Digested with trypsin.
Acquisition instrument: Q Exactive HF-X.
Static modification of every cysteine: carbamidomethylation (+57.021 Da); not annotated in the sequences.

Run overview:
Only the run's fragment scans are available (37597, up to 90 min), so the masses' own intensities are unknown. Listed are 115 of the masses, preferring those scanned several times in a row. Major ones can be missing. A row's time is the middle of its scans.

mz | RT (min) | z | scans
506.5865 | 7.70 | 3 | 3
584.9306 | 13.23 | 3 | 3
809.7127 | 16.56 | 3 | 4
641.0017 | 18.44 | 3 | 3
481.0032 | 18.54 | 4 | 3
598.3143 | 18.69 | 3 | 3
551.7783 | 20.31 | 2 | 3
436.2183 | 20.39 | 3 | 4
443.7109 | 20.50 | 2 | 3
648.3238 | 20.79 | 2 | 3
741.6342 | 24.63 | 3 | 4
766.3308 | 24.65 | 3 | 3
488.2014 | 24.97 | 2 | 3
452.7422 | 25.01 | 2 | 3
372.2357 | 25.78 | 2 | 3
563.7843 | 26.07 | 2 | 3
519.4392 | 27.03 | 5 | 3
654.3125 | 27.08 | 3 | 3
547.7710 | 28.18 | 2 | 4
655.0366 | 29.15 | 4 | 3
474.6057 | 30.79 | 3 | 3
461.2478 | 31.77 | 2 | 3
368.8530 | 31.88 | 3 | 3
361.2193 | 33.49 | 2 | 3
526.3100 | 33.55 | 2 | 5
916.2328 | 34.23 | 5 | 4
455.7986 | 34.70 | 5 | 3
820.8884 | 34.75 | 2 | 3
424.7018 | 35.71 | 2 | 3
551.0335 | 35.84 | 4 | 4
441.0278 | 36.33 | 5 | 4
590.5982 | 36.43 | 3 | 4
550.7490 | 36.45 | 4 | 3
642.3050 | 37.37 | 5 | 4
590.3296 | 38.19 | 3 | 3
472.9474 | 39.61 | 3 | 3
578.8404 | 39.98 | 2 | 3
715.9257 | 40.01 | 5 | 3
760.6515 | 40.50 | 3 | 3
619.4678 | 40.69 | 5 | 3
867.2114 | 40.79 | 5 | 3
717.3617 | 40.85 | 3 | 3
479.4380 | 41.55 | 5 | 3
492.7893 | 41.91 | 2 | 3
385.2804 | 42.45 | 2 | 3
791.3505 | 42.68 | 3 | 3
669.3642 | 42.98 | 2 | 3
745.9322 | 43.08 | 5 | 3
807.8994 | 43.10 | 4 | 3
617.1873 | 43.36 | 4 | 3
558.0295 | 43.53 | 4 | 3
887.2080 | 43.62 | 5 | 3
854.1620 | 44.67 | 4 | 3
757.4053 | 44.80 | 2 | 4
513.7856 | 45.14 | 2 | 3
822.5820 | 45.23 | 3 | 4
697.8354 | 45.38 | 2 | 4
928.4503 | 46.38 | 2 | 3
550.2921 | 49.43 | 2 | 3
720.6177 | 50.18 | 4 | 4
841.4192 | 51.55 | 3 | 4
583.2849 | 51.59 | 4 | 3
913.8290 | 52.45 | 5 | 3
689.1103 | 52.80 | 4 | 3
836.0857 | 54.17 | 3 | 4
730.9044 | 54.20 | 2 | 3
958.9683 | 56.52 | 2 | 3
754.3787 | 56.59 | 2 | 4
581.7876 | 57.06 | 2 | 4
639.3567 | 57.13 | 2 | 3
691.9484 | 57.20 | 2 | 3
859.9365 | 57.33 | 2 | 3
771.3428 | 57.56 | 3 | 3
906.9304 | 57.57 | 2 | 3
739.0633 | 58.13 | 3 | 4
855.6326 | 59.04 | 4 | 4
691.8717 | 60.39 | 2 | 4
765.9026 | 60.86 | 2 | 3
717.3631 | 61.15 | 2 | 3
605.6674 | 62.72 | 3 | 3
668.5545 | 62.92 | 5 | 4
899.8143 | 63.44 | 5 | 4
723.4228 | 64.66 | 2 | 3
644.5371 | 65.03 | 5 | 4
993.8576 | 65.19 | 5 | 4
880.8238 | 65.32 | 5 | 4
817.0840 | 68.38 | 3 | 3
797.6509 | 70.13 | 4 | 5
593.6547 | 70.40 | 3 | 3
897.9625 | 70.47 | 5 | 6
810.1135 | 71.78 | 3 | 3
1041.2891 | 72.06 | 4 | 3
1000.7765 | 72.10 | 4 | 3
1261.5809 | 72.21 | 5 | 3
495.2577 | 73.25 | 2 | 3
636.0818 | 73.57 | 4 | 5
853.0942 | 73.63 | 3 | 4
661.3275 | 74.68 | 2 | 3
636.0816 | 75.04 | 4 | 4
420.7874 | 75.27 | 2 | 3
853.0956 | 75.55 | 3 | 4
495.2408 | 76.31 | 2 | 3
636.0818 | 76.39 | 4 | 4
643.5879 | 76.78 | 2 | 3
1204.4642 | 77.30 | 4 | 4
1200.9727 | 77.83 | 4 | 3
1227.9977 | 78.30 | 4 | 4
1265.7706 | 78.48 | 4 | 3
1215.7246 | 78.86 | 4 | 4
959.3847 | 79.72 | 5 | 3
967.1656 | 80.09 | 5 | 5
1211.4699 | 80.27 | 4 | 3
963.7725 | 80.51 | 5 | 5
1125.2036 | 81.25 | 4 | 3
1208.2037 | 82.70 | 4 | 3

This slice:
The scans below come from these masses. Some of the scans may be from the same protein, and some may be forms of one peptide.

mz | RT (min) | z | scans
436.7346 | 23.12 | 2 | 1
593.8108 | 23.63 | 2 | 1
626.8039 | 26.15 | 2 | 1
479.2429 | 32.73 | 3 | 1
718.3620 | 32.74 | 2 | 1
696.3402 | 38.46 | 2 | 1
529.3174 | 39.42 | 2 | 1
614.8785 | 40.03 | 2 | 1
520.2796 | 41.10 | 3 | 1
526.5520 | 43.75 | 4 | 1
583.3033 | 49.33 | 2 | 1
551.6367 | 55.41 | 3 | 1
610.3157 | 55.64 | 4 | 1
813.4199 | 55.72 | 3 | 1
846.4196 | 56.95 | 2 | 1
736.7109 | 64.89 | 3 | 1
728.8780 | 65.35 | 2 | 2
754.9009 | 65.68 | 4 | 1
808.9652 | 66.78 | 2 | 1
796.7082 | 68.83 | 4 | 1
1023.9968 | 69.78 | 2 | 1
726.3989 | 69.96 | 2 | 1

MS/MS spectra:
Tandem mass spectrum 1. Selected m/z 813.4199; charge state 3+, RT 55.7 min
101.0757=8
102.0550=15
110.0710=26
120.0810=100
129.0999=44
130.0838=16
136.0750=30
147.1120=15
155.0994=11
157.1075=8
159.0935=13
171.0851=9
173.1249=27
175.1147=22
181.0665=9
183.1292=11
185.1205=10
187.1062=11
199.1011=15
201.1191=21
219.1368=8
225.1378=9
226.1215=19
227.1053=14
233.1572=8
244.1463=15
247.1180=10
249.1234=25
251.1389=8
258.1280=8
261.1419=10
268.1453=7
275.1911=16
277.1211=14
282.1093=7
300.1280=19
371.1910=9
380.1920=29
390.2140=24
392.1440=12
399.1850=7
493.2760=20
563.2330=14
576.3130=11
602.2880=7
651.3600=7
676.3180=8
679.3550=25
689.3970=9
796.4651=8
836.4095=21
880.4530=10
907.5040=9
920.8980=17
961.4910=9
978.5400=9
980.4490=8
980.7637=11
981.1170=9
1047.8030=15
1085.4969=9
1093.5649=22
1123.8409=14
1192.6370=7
Ions assigned: 147.1120 = y1 +K, 576.3130 = y4 +WDK, 689.3970 = y5 +L, 907.5040 = y7 +AF, 978.5400 = y8 +A, 1093.5649 = y9 +D, 1192.6370 = y10 +V, 880.4530 = y16++, 380.1920 = b3 +IEH, 493.2760 = b4 +L, 679.3550 = b5 +W, 961.4910 = b8 +PQG, 130.0838 = y1-NH3, 187.1062 = y3-NH3++, 651.3600 = a5, 102.0550 = immonium E, 110.0710 = immonium H, 120.0810 = immonium F, 159.0935 = immonium W
Best match: IEHLWPQGPSTVDAAFLWDKK
Probability: 99%
Lower-ranked matches: none

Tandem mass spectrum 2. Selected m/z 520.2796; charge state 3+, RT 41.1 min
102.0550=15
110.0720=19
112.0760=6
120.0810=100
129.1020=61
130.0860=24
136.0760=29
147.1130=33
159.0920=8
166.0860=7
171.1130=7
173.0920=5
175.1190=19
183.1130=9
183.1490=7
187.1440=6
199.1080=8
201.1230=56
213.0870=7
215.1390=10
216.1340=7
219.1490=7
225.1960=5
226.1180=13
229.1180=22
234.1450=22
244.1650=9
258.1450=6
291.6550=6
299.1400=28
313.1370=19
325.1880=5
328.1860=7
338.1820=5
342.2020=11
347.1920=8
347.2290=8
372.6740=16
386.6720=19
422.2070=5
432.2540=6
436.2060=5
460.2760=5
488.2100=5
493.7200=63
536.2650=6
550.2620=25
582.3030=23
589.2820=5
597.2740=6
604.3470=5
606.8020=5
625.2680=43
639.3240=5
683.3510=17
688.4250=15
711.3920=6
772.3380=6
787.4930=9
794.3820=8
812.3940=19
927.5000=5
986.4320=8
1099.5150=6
Ions assigned: 147.1130 = y1 +K, 234.1450 = y2 +S, 347.2290 = y3 +L, 688.4250 = y6 +DLL, 787.4930 = y7 +V, 488.2100 = b4, 625.2680 = b5 +H, 313.1370 = b5++, 772.3380 = b6 +F, 386.6720 = b6++, 436.2060 = b7++ +V, 986.4320 = b8 +D, 493.7200 = b8++, 1099.5150 = b9 +L, 550.2620 = b9++, 606.8020 = b10++ +L, 129.1020 = y1-H2O, 130.0860 = y1-NH3, 216.1340 = y2-H2O, 597.2740 = a5, 183.1130 = LS-H2O internal, 201.1230 = LS internal, 229.1180 = DL internal, 328.1860 = VDL internal, 342.2020 = DLL internal, 102.0550 = immonium E, 110.0720 = immonium H, 120.0810 = immonium F
Best match: SDREHFVDLLLSK
Probability: 99%
Lower-ranked matches: none

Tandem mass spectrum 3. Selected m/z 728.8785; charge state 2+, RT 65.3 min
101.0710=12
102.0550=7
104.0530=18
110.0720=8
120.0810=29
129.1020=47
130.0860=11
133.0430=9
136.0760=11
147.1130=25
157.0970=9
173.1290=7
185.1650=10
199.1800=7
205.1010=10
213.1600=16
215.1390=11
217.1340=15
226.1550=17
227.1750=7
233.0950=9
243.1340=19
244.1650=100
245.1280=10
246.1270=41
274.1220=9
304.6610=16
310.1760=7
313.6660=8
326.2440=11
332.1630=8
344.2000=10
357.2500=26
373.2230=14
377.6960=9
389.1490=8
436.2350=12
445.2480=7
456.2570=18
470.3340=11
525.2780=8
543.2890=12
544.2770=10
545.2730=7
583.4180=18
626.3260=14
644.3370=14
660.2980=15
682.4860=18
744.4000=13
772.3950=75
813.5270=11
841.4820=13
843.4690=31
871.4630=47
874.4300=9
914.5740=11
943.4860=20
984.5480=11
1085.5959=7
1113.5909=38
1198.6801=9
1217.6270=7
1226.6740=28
Ions assigned: 147.1130 = y1 +K, 310.1760 = y2 +Y, 544.2770 = y4 +SF, 841.4820 = y7 +LAL, 274.1220 = b2 +CL, 389.1490 = b3 +D, 129.1020 = y1-H2O, 130.0860 = y1-NH3, 133.0430 = a1, 246.1270 = a2, 120.0810 = immonium F, 136.0760 = immonium Y
Best match: CLDNILALSFYK
Probability: 80%
Lower-ranked matches: none

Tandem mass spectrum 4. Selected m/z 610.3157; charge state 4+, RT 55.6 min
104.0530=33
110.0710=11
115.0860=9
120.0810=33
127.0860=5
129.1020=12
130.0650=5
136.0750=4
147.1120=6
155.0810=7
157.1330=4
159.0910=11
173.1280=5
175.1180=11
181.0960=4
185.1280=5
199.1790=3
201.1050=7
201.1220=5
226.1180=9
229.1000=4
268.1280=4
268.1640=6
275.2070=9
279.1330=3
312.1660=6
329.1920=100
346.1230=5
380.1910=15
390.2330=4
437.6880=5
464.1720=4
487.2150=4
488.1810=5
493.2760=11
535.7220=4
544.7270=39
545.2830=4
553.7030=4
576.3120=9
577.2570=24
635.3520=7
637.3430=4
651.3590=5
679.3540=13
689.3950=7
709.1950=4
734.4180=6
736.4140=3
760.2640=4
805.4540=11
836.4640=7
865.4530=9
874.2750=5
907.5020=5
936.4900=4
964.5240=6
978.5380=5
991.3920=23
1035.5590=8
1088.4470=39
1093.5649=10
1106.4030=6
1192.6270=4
The same neutral mass as scan 1, at another charge and at about the same time. The peaks in common include that scan's b5, y1, y4, y5, y7, y8, y9 and y10.
Ions assigned: 147.1120 = y1 +K, 275.2070 = y2 +K, 390.2330 = y3 +D, 576.3120 = y4 +W, 689.3950 = y5 +L, 836.4640 = y6 +F, 907.5020 = y7 +A, 978.5380 = y8 +A, 1093.5649 = y9 +D, 1192.6270 = y10 +V, 380.1910 = b3 +IEH, 493.2760 = b4 +L, 679.3540 = b5 +W, 129.1020 = y1-H2O, 651.3590 = a5, 110.0710 = immonium H, 120.0810 = immonium F, 159.0910 = immonium W
Best match: IEHLWPQGPSTVDAAFLWDKK
Probability: 99%
Lower-ranked matches: none

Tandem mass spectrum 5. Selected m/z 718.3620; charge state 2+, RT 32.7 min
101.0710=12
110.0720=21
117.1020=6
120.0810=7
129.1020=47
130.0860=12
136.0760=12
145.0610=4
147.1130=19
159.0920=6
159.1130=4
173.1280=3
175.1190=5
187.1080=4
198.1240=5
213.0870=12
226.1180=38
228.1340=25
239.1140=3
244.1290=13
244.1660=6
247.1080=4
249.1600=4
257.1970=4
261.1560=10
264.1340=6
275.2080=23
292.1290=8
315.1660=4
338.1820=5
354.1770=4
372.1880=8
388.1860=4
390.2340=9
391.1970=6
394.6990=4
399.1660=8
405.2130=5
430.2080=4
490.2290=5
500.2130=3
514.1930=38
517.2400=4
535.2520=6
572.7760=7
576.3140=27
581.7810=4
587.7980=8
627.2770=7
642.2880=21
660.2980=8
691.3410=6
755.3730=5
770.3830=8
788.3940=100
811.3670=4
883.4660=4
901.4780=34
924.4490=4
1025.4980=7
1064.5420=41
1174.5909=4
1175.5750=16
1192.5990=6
Ions assigned: 147.1130 = y1 +K, 275.2080 = y2 +K, 390.2340 = y3 +D, 576.3140 = y4 +W, 691.3410 = y5 +D, 788.3940 = y6 +P, 394.6990 = y6++, 901.4780 = y7 +L, 1064.5420 = y8 +Y, 1192.5990 = y9 +Q, 145.0610 = b2 +GS, 244.1290 = b3 +V, 372.1880 = b4 +Q, 535.2520 = b5 +Y, 129.1020 = y1-H2O, 130.0860 = y1-NH3, 257.1970 = y2-H2O, 770.3830 = y6-H2O, 883.4660 = y7-H2O, 1174.5909 = y9-H2O, 1175.5750 = y9-NH3, 587.7980 = y9-H2O++, 226.1180 = b3-H2O, 354.1770 = b4-H2O, 517.2400 = b5-H2O, 159.1130 = SV-CO internal, 187.1080 = SV internal, 213.0870 = PD internal, 228.1340 = VQ internal, 264.1340 = QY-CO internal, 292.1290 = QY internal, 315.1660 = SVQ internal, 391.1970 = VQY internal, 399.1660 = PDW internal, 405.2130 = QYL internal, 430.2080 = WDK internal, 514.1930 = PDWD internal, 642.2880 = PDWDK internal, 101.0710 = immonium Q, 136.0760 = immonium Y, 159.0920 = immonium W
Best match: GSVQYLPDWDKK
Probability: 99%
Lower-ranked matches: none

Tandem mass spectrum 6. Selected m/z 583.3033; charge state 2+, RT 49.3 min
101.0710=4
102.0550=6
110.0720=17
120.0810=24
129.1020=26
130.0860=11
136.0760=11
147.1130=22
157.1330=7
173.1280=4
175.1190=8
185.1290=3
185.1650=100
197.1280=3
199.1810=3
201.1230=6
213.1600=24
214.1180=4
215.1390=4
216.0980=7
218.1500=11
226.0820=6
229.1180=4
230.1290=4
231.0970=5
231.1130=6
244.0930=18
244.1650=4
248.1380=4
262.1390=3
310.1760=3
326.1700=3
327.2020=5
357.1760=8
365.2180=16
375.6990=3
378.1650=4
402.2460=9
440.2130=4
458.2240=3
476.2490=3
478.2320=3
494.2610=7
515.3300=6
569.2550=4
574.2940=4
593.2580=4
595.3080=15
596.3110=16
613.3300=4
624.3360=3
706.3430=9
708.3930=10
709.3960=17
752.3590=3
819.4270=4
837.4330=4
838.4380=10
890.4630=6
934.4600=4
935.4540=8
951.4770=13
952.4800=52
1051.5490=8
Ions assigned: 147.1130 = y1 +K, 478.2320 = y4 +EAM, 593.2580 = y5 +D, 706.3430 = y6 +L, 819.4270 = y7 +I, 890.4630 = y8 +A, 129.1020 = y1-H2O, 130.0860 = y1-NH3, 101.0710 = a1, 248.1380 = a2, 574.2940 = precursor-H2O++, 102.0550 = immonium E, 120.0810 = immonium F
Best match: QFAILDEAMK
Probability: 98%
Lower-ranked matches: none

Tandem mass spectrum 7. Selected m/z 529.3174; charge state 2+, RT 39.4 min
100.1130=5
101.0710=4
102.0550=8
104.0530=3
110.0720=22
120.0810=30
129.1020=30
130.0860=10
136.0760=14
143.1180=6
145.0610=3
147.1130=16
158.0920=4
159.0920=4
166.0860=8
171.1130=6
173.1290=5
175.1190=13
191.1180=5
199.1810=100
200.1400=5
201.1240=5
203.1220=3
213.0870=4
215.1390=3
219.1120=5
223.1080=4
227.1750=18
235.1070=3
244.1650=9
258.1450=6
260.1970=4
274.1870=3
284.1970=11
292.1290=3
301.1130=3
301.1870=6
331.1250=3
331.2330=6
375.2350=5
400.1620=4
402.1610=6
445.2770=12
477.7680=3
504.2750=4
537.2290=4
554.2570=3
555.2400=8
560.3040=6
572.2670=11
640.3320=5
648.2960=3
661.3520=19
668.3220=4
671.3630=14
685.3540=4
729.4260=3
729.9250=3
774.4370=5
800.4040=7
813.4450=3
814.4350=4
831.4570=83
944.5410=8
Ions assigned: 147.1130 = y1 +K, 260.1970 = y2 +L, 331.2330 = y3 +A, 445.2770 = y4 +N, 560.3040 = y5 +D, 661.3520 = y6 +T, 774.4370 = y7 +L, 831.4570 = y8 +G, 944.5410 = y9 +I, 227.1750 = b2 +LI, 284.1970 = b3 +G, 129.1020 = y1-H2O, 130.0860 = y1-NH3, 813.4450 = y8-H2O, 814.4350 = y8-NH3, 199.1810 = a2, 143.1180 = IG-CO internal, 171.1130 = IG internal, 215.1390 = LT internal, 301.1130 = DNA internal, 331.1250 = TDN internal, 402.1610 = TDNA internal
Best match: LIGLTDNALK
Probability: 99%
Lower-ranked matches: none

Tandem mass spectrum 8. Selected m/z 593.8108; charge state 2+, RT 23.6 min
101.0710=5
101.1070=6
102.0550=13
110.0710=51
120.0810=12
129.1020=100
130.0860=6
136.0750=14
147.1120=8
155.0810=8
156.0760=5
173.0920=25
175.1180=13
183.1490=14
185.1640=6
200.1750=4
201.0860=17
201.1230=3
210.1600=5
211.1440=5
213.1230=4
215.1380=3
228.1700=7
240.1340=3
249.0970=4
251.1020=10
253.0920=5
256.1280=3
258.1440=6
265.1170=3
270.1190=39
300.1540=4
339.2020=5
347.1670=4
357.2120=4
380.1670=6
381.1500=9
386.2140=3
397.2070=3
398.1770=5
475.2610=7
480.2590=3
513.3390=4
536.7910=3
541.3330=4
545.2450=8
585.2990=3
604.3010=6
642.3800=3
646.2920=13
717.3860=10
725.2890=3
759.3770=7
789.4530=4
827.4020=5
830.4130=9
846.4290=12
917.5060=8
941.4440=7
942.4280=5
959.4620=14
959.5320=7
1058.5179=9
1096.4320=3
Ions assigned: 270.1190 = y2 +HN, 398.1770 = y3 +Q, 545.2450 = y4 +F, 646.2920 = y5 +T, 759.3770 = y6 +L, 830.4130 = y7 +A, 959.4620 = y8 +E, 1058.5179 = y9 +V, 228.1700 = b2 +KV, 357.2120 = b3 +E, 541.3330 = b5 +AL, 642.3800 = b6 +T, 789.4530 = b7 +F, 917.5060 = b8 +Q, 253.0920 = y2-NH3, 380.1670 = y3-H2O, 381.1500 = y3-NH3, 941.4440 = y8-H2O, 942.4280 = y8-NH3, 210.1600 = b2-H2O, 211.1440 = b2-NH3, 339.2020 = b3-H2O, 101.1070 = a1, 200.1750 = a2, 513.3390 = a5, 585.2990 = precursor-NH3++, 173.0920 = EA-CO internal, 201.0860 = EA internal, 215.1380 = LT internal, 300.1540 = VEA internal, 101.0710 = immonium Q, 102.0550 = immonium E, 110.0710 = immonium H, 120.0810 = immonium F
Best match: KVEALTFQHN
Probability: 99%
Lower-ranked matches: none

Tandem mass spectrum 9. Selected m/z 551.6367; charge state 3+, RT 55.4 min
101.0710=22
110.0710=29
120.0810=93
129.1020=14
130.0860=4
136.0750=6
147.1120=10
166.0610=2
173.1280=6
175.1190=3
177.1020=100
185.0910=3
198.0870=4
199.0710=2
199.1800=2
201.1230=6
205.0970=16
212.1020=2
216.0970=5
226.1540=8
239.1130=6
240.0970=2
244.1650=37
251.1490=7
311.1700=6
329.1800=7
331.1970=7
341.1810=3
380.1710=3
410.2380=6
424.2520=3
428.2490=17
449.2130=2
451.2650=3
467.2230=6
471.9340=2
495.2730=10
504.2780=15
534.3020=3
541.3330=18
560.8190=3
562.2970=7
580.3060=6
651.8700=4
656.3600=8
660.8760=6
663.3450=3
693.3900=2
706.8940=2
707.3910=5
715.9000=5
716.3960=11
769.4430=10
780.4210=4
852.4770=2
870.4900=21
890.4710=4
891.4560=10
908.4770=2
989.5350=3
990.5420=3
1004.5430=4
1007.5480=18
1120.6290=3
Ions assigned: 147.1120 = y1 +K, 244.1650 = y2 +P, 331.1970 = y3 +S, 428.2490 = y4 +P, 541.3330 = y5 +L, 656.3600 = y6 +D, 769.4430 = y7 +L, 870.4900 = y8 +T, 1007.5480 = y9 +H, 504.2780 = y9++, 1120.6290 = y10 +I, 560.8190 = y10++, 660.8760 = y12++ +SL, 205.0970 = b2 +GF, 129.1020 = y1-H2O, 130.0860 = y1-NH3, 226.1540 = y2-H2O, 410.2380 = y4-H2O, 852.4770 = y8-H2O, 989.5350 = y9-H2O, 495.2730 = y9-H2O++, 651.8700 = y12-H2O++, 715.9000 = y13-H2O++, 716.3960 = y13-NH3++, 177.1020 = a2, 173.1280 = SL-CO internal, 185.0910 = PS internal, 198.0870 = QS-H2O internal, 201.1230 = SL internal, 216.0970 = QS internal, 239.1130 = HT internal, 251.1490 = IH internal, 311.1700 = QSL-H2O internal, 329.1800 = QSL internal, 451.2650 = SLIH internal, 467.2230 = HTLD internal, 101.0710 = immonium Q, 110.0710 = immonium H, 120.0810 = immonium F, 990.5420 = y9-H2O 13C
Best match: GFQSLIHTLDLPSPK
Probability: 99%
Lower-ranked matches: none

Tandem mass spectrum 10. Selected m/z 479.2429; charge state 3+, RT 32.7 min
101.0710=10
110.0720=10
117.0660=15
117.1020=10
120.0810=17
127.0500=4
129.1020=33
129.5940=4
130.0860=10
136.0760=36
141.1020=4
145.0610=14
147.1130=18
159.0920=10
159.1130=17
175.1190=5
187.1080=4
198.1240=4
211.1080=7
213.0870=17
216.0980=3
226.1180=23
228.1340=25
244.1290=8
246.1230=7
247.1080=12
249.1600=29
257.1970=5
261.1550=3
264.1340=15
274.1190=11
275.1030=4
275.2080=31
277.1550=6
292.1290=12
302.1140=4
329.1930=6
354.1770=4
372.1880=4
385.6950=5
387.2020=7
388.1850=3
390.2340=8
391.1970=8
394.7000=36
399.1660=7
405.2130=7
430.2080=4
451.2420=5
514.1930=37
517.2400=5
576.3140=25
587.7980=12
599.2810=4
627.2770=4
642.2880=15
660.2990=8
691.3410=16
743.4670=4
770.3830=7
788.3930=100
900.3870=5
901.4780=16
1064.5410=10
Same neutral mass as scan 5, in a different charge state and at about the same time. Shared peaks include scan 5's y2, y3, y4, y5, y6, y6++, y7 and y8.
Ions assigned: 147.1130 = y1 +K, 275.2080 = y2 +K, 390.2340 = y3 +D, 576.3140 = y4 +W, 691.3410 = y5 +D, 788.3930 = y6 +P, 394.7000 = y6++, 901.4780 = y7 +L, 451.2420 = y7++, 1064.5410 = y8 +Y, 145.0610 = b2 +GS, 244.1290 = b3 +V, 372.1880 = b4 +Q, 129.1020 = y1-H2O, 130.0860 = y1-NH3, 257.1970 = y2-H2O, 129.5940 = y2-NH3++, 187.1080 = y3-NH3++, 770.3830 = y6-H2O, 385.6950 = y6-H2O++, 587.7980 = y9-H2O++, 127.0500 = b2-H2O, 226.1180 = b3-H2O, 354.1770 = b4-H2O, 517.2400 = b5-H2O, 117.0660 = a2, 213.0870 = PD internal, 228.1340 = VQ internal, 249.1600 = YL-CO internal, 264.1340 = QY-CO internal, 274.1190 = DW-CO internal, 277.1550 = YL internal, 292.1290 = QY internal, 302.1140 = DW internal, 391.1970 = VQY internal, 399.1660 = PDW internal, 405.2130 = QYL internal, 430.2080 = WDK internal, 514.1930 = PDWD internal, 642.2880 = PDWDK internal, 101.0710 = immonium Q, 136.0760 = immonium Y, 159.0920 = immonium W
Best match: GSVQYLPDWDKK
Probability: 99%
Lower-ranked matches: none

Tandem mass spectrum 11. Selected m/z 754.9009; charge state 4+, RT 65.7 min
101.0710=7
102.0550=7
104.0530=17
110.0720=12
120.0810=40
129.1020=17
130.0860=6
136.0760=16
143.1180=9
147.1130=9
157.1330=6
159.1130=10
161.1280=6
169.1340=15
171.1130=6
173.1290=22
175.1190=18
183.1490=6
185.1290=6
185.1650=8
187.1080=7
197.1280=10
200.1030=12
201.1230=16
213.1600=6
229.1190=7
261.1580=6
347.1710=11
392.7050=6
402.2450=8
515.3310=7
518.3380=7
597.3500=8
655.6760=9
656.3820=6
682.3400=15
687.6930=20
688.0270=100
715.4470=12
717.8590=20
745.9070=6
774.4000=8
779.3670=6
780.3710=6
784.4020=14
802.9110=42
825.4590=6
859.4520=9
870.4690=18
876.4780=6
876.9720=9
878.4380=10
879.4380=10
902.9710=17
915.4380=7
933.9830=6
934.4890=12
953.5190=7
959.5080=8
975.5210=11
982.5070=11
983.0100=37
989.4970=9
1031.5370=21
Ions assigned: 175.1190 = y1 +R, 597.3500 = y5, 825.4590 = y7 +EV, 953.5190 = y8 +Q, 682.3400 = y12++, 717.8590 = y13++ +A, 774.4000 = y14++ +L, 802.9110 = y15++ +G, 859.4520 = y16++ +L, 902.9710 = y17++ +S, 959.5080 = y18++ +L, 185.1290 = b2 +LA, 157.1330 = a2, 101.0710 = immonium Q, 102.0550 = immonium E, 104.0530 = immonium M, 110.0720 = immonium H
Best match: LAPVGVSAAMAMLSLGLAGDTHQEVHTALR
Probability: 90%
Lower-ranked matches: none

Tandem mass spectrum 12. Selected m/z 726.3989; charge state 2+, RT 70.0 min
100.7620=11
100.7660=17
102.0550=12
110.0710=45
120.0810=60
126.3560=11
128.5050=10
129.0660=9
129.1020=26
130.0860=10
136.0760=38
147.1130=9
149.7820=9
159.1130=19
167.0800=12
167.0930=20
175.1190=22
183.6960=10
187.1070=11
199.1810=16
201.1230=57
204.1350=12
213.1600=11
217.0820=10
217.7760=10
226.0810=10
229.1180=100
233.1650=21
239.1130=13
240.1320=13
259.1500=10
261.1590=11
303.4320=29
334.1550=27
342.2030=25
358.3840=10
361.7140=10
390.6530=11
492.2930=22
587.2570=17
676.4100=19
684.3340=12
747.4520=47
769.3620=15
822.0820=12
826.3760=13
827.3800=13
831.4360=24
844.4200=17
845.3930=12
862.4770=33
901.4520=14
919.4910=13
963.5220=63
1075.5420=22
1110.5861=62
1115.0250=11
Ions assigned: 175.1190 = y1 +R, 492.2930 = y4 +GFL, 676.4100 = y6 +AI, 747.4520 = y7 +A, 862.4770 = y8 +D, 963.5220 = y9 +T, 1110.5861 = y10 +F, 229.1180 = b2 +DL, 342.2030 = b3 +L, 201.1230 = a2, 217.0820 = TD internal, 233.1650 = LF-CO internal, 261.1590 = LF internal, 120.0810 = immonium F
Best match: DLLFTDAAIGFLR
Probability: 99%
Lower-ranked matches: none

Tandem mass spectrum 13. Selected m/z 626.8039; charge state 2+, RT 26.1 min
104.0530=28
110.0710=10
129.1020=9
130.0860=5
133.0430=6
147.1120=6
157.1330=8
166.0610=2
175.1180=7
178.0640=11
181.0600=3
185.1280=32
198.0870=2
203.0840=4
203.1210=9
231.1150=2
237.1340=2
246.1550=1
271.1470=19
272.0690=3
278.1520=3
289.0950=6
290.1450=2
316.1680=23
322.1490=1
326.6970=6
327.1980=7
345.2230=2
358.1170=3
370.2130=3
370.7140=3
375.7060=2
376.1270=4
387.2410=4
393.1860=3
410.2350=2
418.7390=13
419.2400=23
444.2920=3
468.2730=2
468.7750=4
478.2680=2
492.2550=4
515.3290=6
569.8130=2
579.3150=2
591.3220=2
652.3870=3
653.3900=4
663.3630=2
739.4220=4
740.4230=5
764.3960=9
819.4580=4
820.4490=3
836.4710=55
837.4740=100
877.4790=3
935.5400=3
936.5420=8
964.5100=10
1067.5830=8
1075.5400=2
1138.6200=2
Ions assigned: 147.1120 = y1 +K, 278.1520 = y2 +M, 478.2680 = y4 +SL, 579.3150 = y5 +T, 764.3960 = y7 +GQ, 877.4790 = y8 +L, 964.5100 = y9 +S, 289.0950 = b2 +CQ, 376.1270 = b3 +S, 129.1020 = y1-H2O, 130.0860 = y1-NH3, 1075.5400 = y10-NH3, 272.0690 = b2-NH3, 358.1170 = b3-H2O, 133.0430 = a1, 104.0530 = immonium M
Best match: CQSLGQTSLMK
Probability: 95%
Lower-ranked matches: none

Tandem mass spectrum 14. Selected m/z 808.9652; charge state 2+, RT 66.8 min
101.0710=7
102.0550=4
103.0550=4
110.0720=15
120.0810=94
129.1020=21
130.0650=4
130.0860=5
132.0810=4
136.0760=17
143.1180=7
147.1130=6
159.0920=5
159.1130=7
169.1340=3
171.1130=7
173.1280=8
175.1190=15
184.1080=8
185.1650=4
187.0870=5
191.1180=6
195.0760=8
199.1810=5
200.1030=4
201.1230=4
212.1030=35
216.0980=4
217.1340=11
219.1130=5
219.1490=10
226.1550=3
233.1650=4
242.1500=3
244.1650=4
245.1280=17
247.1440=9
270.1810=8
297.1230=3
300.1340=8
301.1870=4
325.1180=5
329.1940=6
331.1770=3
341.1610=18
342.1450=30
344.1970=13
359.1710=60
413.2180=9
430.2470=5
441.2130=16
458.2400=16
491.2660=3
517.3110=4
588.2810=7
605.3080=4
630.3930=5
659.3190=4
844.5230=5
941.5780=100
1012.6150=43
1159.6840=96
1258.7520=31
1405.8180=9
Ions assigned: 175.1190 = y1 +R, 517.3110 = y5, 630.3930 = y6 +L, 844.5230 = y8 +TL, 941.5780 = y9 +P, 1012.6150 = y10 +A, 1159.6840 = y11 +F, 1258.7520 = y12 +V, 1405.8180 = y13 +F, 212.1030 = b2 +NP, 359.1710 = b3 +F, 458.2400 = b4 +V, 605.3080 = b5 +F, 195.0760 = b2-NH3, 341.1610 = b3-H2O, 342.1450 = b3-NH3, 441.2130 = b4-NH3, 588.2810 = b5-NH3, 659.3190 = b6-NH3, 184.1080 = a2, 331.1770 = a3, 430.2470 = a4, 143.1180 = VA-CO internal, 171.1130 = VA internal, 173.1280 = TV-CO internal, 191.1180 = FA-CO internal, 201.1230 = TV internal, 217.1340 = PF-CO internal, 219.1130 = FA internal, 219.1490 = FV-CO internal, 242.1500 = VAA internal, 245.1280 = PF internal, 247.1440 = FV internal, 344.1970 = PFV internal, 491.2660 = PFVF internal, 120.0810 = immonium F
Best match: NPFVFAPTLLTVAAR
Probability: 99%
Lower-ranked matches: none

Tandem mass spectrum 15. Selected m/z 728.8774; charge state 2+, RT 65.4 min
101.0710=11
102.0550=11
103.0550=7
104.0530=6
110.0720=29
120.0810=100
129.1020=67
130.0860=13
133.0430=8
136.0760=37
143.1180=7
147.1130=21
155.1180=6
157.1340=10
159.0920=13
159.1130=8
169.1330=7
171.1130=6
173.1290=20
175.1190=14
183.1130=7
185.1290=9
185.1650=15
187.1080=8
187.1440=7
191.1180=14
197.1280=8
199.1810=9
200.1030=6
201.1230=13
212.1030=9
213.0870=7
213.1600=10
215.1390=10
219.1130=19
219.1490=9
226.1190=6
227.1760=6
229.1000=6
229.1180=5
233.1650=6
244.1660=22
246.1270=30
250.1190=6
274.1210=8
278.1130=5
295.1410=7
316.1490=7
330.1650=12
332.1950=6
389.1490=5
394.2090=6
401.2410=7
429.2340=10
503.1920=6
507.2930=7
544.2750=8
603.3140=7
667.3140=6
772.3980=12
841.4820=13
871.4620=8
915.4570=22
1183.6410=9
Ions assigned: 147.1130 = y1 +K, 544.2750 = y4 +SFY, 841.4820 = y7 +LAL, 1183.6410 = y10 +DNI, 274.1210 = b2 +CL, 389.1490 = b3 +D, 503.1920 = b4 +N, 129.1020 = y1-H2O, 130.0860 = y1-NH3, 133.0430 = a1, 246.1270 = a2, 120.0810 = immonium F, 136.0760 = immonium Y
Best match: CLDNILALSFYK
Probability: 80%
Lower-ranked matches: none

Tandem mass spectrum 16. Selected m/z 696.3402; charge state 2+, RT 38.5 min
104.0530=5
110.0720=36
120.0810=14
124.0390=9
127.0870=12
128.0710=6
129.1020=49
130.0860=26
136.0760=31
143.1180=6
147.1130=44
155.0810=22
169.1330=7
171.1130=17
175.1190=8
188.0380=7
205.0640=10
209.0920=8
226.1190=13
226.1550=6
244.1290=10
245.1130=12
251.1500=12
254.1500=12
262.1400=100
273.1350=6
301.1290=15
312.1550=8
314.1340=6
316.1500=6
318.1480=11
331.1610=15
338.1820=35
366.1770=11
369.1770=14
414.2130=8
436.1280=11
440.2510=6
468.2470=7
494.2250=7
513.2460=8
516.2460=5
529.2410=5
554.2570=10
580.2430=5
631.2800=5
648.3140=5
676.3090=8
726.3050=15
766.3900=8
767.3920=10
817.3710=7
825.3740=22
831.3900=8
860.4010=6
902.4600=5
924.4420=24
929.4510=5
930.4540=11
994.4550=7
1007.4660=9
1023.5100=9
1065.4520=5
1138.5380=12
Ions assigned: 175.1190 = y1 +R, 338.1820 = y2 +Y, 554.2570 = y4 +TD, 726.3050 = y6 +GD, 825.3740 = y7 +V, 924.4420 = y8 +V, 1023.5100 = y9 +V, 1138.5380 = y10 +D, 155.0810 = b2 +GP, 254.1500 = b3 +V, 369.1770 = b4 +D, 468.2470 = b5 +V, 127.0870 = a2, 226.1550 = a3, 440.2510 = a5, 312.1550 = PVD internal, 136.0760 = immonium Y
Best match: GPVDVVVGDTDYR
Probability: 99%
Lower-ranked matches: none

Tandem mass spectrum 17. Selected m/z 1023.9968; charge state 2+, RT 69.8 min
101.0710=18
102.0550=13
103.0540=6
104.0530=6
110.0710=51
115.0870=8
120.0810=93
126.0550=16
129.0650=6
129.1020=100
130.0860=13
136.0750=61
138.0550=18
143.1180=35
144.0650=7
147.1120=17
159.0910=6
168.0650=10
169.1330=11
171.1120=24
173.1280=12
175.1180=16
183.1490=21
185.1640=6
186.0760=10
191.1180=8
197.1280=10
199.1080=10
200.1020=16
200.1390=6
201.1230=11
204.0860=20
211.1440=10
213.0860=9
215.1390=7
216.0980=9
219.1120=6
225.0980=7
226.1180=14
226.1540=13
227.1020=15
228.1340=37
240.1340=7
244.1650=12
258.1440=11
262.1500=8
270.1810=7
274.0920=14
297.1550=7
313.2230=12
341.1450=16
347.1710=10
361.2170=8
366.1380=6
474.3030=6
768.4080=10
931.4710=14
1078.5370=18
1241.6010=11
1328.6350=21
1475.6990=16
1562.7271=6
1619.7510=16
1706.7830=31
Ions assigned: 175.1180 = y1 +R, 262.1500 = y2 +S, 361.2170 = y3 +V, 474.3030 = y4 +I, 768.4080 = y6 +YM, 931.4710 = y7 +Y, 1078.5370 = y8 +F, 1241.6010 = y9 +Y, 1328.6350 = y10 +S, 1475.6990 = y11 +F, 1562.7271 = y12 +S, 1619.7510 = y13 +G, 1706.7830 = y14 +S, 171.1120 = b2 +AV, 228.1340 = b3 +G, 143.1180 = a2, 200.1390 = a3, 173.1280 = IS-CO internal, 201.1230 = IS internal, 240.1340 = GIS-H2O internal, 258.1440 = GIS internal, 270.1810 = VGI internal, 104.0530 = immonium M, 120.0810 = immonium F, 136.0750 = immonium Y
Best match: AVGISGSFSYFYYMIVSR
Probability: 90%
Lower-ranked matches: none

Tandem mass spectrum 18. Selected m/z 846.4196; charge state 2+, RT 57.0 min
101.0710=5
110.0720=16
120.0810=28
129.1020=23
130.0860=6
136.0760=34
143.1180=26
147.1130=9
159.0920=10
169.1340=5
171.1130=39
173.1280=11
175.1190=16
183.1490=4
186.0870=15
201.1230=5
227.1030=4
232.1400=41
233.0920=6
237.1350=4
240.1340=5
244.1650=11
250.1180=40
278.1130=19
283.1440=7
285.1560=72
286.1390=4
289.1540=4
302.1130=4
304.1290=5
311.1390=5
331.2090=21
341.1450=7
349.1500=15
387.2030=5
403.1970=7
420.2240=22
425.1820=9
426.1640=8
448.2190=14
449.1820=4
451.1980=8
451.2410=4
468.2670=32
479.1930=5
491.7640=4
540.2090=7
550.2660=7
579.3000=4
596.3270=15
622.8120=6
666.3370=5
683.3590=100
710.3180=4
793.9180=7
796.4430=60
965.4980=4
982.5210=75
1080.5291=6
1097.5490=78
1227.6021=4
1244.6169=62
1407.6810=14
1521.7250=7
Ions assigned: 175.1190 = y1 +R, 232.1400 = y2 +G, 331.2090 = y3 +V, 468.2670 = y4 +H, 596.3270 = y5 +Q, 683.3590 = y6 +S, 796.4430 = y7 +I, 982.5210 = y8 +W, 491.7640 = y8++, 1097.5490 = y9 +D, 1244.6169 = y10 +F, 622.8120 = y10++, 1407.6810 = y11 +Y, 1521.7250 = y12 +N, 171.1130 = b2 +VA, 285.1560 = b3 +N, 448.2190 = b4 +Y, 710.3180 = b6 +FD, 451.2410 = y4-NH3, 579.3000 = y5-NH3, 666.3370 = y6-NH3, 965.4980 = y8-NH3, 1080.5291 = y9-NH3, 1227.6021 = y10-NH3, 143.1180 = a2, 420.2240 = a4, 173.1280 = IS-CO internal, 186.0870 = AN internal, 201.1230 = IS internal, 237.1350 = HV internal, 250.1180 = NY-CO internal, 278.1130 = NY internal, 283.1440 = YF-CO internal, 302.1130 = DW internal, 311.1390 = YF internal, 349.1500 = ANY internal, 387.2030 = WIS internal, 425.1820 = NYF internal, 426.1640 = YFD internal, 449.1820 = FDW internal, 540.2090 = NYFD internal, 101.0710 = immonium Q, 110.0720 = immonium H, 120.0810 = immonium F, 136.0760 = immonium Y, 159.0920 = immonium W
Best match: VANYFDWISQHVGR
Probability: 99%
Lower-ranked matches: none

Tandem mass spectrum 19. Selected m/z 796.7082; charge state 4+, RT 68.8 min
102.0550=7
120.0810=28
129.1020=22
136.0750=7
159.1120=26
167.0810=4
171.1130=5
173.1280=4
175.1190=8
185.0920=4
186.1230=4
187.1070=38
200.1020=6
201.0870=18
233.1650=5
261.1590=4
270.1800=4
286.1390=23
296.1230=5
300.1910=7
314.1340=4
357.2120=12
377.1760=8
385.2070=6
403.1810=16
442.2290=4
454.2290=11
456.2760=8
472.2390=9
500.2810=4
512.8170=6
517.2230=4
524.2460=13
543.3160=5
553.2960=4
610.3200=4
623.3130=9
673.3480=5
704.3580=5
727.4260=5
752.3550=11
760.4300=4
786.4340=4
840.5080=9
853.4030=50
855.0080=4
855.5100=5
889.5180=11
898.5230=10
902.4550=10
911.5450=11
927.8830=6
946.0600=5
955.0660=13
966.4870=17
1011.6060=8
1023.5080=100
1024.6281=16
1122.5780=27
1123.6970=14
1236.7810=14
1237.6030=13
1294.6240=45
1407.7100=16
Ions assigned: 403.1810 = y4, 517.2230 = y5 +N, 902.4550 = y9, 727.4260 = b6, 840.5080 = b7 +I, 911.5450 = b8 +A, 456.2760 = b8++, 1024.6281 = b9 +I, 512.8170 = b9++, 1123.6970 = b10 +V, 1236.7810 = b11 +L, 855.0080 = b15++, 898.5230 = b16++ +S, 955.0660 = b17++ +I, 1011.6060 = b18++ +I, 927.8830 = b25+++, 201.0870 = y2-H2O, 889.5180 = b16-H2O++, 946.0600 = b17-H2O++, 186.1230 = a2, 296.1230 = PSE-H2O internal, 314.1340 = PSE internal, 357.2120 = LKD internal, 102.0550 = immonium E, 120.0810 = immonium F, 855.5100 = b15++ 13C
Best match: VNRPFLIAIVLKDTQSIIFLGKVTNPSEA
Probability: 90%
Lower-ranked matches: none

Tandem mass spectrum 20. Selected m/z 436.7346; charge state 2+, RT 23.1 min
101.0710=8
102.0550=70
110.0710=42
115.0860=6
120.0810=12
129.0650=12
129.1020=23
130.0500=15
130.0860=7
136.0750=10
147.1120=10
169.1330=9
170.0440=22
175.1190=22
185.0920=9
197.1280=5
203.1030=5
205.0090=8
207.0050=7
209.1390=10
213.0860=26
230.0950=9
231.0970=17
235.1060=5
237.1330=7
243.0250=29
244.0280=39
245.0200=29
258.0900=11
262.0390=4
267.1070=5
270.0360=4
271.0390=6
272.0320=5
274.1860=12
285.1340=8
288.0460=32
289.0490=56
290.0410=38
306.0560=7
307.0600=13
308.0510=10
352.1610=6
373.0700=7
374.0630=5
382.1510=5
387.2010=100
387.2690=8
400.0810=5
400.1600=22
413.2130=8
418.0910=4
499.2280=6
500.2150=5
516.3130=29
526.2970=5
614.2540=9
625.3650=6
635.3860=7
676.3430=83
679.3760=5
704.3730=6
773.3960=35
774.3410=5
Ions assigned: 175.1190 = y1 +R, 274.1860 = y2 +V, 387.2690 = y3 +L, 516.3130 = y4 +E, 676.3430 = y5 +C, 773.3960 = y6 +P, 387.2010 = y6++, 197.1280 = b2 +VP, 169.1330 = a2, 500.2150 = PCEL internal, 102.0550 = immonium E
Best match: VPCELVR
Probability: 99%
Lower-ranked matches: none

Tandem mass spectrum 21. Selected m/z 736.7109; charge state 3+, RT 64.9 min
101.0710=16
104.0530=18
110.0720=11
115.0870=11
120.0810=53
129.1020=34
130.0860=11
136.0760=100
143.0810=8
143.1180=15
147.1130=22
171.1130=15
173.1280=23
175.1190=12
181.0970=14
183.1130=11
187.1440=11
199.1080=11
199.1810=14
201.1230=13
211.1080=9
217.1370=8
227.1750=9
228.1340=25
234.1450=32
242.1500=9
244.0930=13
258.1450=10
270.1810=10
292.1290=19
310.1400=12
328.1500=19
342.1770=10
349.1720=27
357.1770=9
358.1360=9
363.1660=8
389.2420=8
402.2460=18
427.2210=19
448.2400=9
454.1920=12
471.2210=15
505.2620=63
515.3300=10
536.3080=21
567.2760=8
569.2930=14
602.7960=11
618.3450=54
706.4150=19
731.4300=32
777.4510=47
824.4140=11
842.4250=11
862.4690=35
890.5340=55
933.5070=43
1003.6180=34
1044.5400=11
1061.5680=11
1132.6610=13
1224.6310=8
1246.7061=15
Ions assigned: 147.1130 = y1 +K, 234.1450 = y2 +S, 349.1720 = y3 +D, 448.2400 = y4 +V, 505.2620 = y5 +G, 618.3450 = y6 +L, 731.4300 = y7 +I, 862.4690 = y8 +M, 933.5070 = y9 +A, 1061.5680 = y10 +Q, 1224.6310 = y11 +Y, 143.0810 = b2 +AA, 569.2930 = b6, 129.1020 = y1-H2O, 130.0860 = y1-NH3, 1044.5400 = y10-NH3, 115.0870 = a2, 143.1180 = LG-CO internal, 171.1130 = LG internal, 173.1280 = SL-CO internal, 181.0970 = PT-H2O internal, 183.1130 = SL-H2O internal, 199.1080 = PT internal, 199.1810 = IL-CO internal, 201.1230 = SL internal, 227.1750 = IL internal, 258.1450 = SLG internal, 270.1810 = LGV internal, 292.1290 = YQ internal, 310.1400 = PTE-H2O internal, 328.1500 = PTE internal, 363.1660 = AYQ internal, 427.2210 = PTEV internal, 101.0710 = immonium Q, 104.0530 = immonium M, 136.0760 = immonium Y
Best match: AAPTEVSLGSAYQAMILGVDSK
Probability: 99%
Lower-ranked matches: none

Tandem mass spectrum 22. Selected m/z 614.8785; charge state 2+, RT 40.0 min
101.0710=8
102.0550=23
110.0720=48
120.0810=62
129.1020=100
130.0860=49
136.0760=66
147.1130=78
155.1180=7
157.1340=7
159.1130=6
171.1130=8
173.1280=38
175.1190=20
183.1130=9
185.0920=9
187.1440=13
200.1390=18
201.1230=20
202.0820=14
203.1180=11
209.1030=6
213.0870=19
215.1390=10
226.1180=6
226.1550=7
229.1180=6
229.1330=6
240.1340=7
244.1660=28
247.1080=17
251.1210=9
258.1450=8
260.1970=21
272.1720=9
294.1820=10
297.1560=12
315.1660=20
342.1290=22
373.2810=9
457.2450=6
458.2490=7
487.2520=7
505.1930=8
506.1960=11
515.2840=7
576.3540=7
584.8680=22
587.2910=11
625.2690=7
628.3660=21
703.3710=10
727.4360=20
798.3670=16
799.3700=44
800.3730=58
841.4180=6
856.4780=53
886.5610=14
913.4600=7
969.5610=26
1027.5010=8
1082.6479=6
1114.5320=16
Ions assigned: 147.1130 = y1 +K, 260.1970 = y2 +L, 373.2810 = y3 +L, 258.1450 = b2 +EK, 515.2840 = b4 +EK, 628.3660 = b5 +L, 727.4360 = b6 +V, 856.4780 = b7 +E, 969.5610 = b8 +L, 1082.6479 = b9 +L, 129.1020 = y1-H2O, 130.0860 = y1-NH3, 240.1340 = b2-H2O, 102.0550 = a1
Best match: EKEKLVELLK
Probability: 90%
Lower-ranked matches: none

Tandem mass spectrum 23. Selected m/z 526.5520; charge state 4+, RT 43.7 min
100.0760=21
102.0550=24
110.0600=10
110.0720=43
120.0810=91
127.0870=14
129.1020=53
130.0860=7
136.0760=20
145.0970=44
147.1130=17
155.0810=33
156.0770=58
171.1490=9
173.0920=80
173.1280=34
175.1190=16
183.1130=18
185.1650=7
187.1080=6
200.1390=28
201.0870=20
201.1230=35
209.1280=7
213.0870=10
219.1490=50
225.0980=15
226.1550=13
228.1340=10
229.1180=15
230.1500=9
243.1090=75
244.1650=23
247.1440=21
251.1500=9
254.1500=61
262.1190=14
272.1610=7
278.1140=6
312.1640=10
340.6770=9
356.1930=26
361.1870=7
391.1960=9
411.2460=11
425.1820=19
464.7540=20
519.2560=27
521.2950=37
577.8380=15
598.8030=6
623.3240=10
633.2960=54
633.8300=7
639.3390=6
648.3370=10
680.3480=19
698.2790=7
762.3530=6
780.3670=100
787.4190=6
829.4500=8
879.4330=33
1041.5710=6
Ions assigned: 175.1190 = y1 +R, 411.2460 = y3 +VH, 623.3240 = y5 +PD, 312.1640 = y5++, 680.3480 = y6 +G, 340.6770 = y6++, 464.7540 = b9++, 521.2950 = b10++ +L, 577.8380 = b11++ +L, 102.0550 = immonium E, 110.0720 = immonium H
Best match: AAGHVLHLELLVAVGPDVHR
Probability: 90%
Lower-ranked matches: none

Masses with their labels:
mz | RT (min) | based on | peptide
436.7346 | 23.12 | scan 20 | VPCELVR
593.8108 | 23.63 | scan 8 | KVEALTFQHN
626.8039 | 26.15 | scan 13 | CQSLGQTSLMK
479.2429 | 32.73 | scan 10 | GSVQYLPDWDKK
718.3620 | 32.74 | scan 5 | GSVQYLPDWDKK
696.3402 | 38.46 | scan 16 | GPVDVVVGDTDYR
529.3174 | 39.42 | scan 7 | LIGLTDNALK
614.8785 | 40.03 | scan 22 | EKEKLVELLK
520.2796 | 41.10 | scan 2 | SDREHFVDLLLSK
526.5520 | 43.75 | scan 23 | AAGHVLHLELLVAVGPDVHR
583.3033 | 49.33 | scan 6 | QFAILDEAMK
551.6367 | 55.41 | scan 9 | GFQSLIHTLDLPSPK
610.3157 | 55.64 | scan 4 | IEHLWPQGPSTVDAAFLWDKK
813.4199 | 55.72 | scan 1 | IEHLWPQGPSTVDAAFLWDKK
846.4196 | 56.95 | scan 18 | VANYFDWISQHVGR
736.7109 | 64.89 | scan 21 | AAPTEVSLGSAYQAMILGVDSK
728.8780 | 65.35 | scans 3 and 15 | CLDNILALSFYK (uncertain)
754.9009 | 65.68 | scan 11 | LAPVGVSAAMAMLSLGLAGDTHQEVHTALR
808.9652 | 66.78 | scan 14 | NPFVFAPTLLTVAAR
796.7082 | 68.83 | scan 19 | VNRPFLIAIVLKDTQSIIFLGKVTNPSEA
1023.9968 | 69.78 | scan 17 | AVGISGSFSYFYYMIVSR
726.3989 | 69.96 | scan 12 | DLLFTDAAIGFLR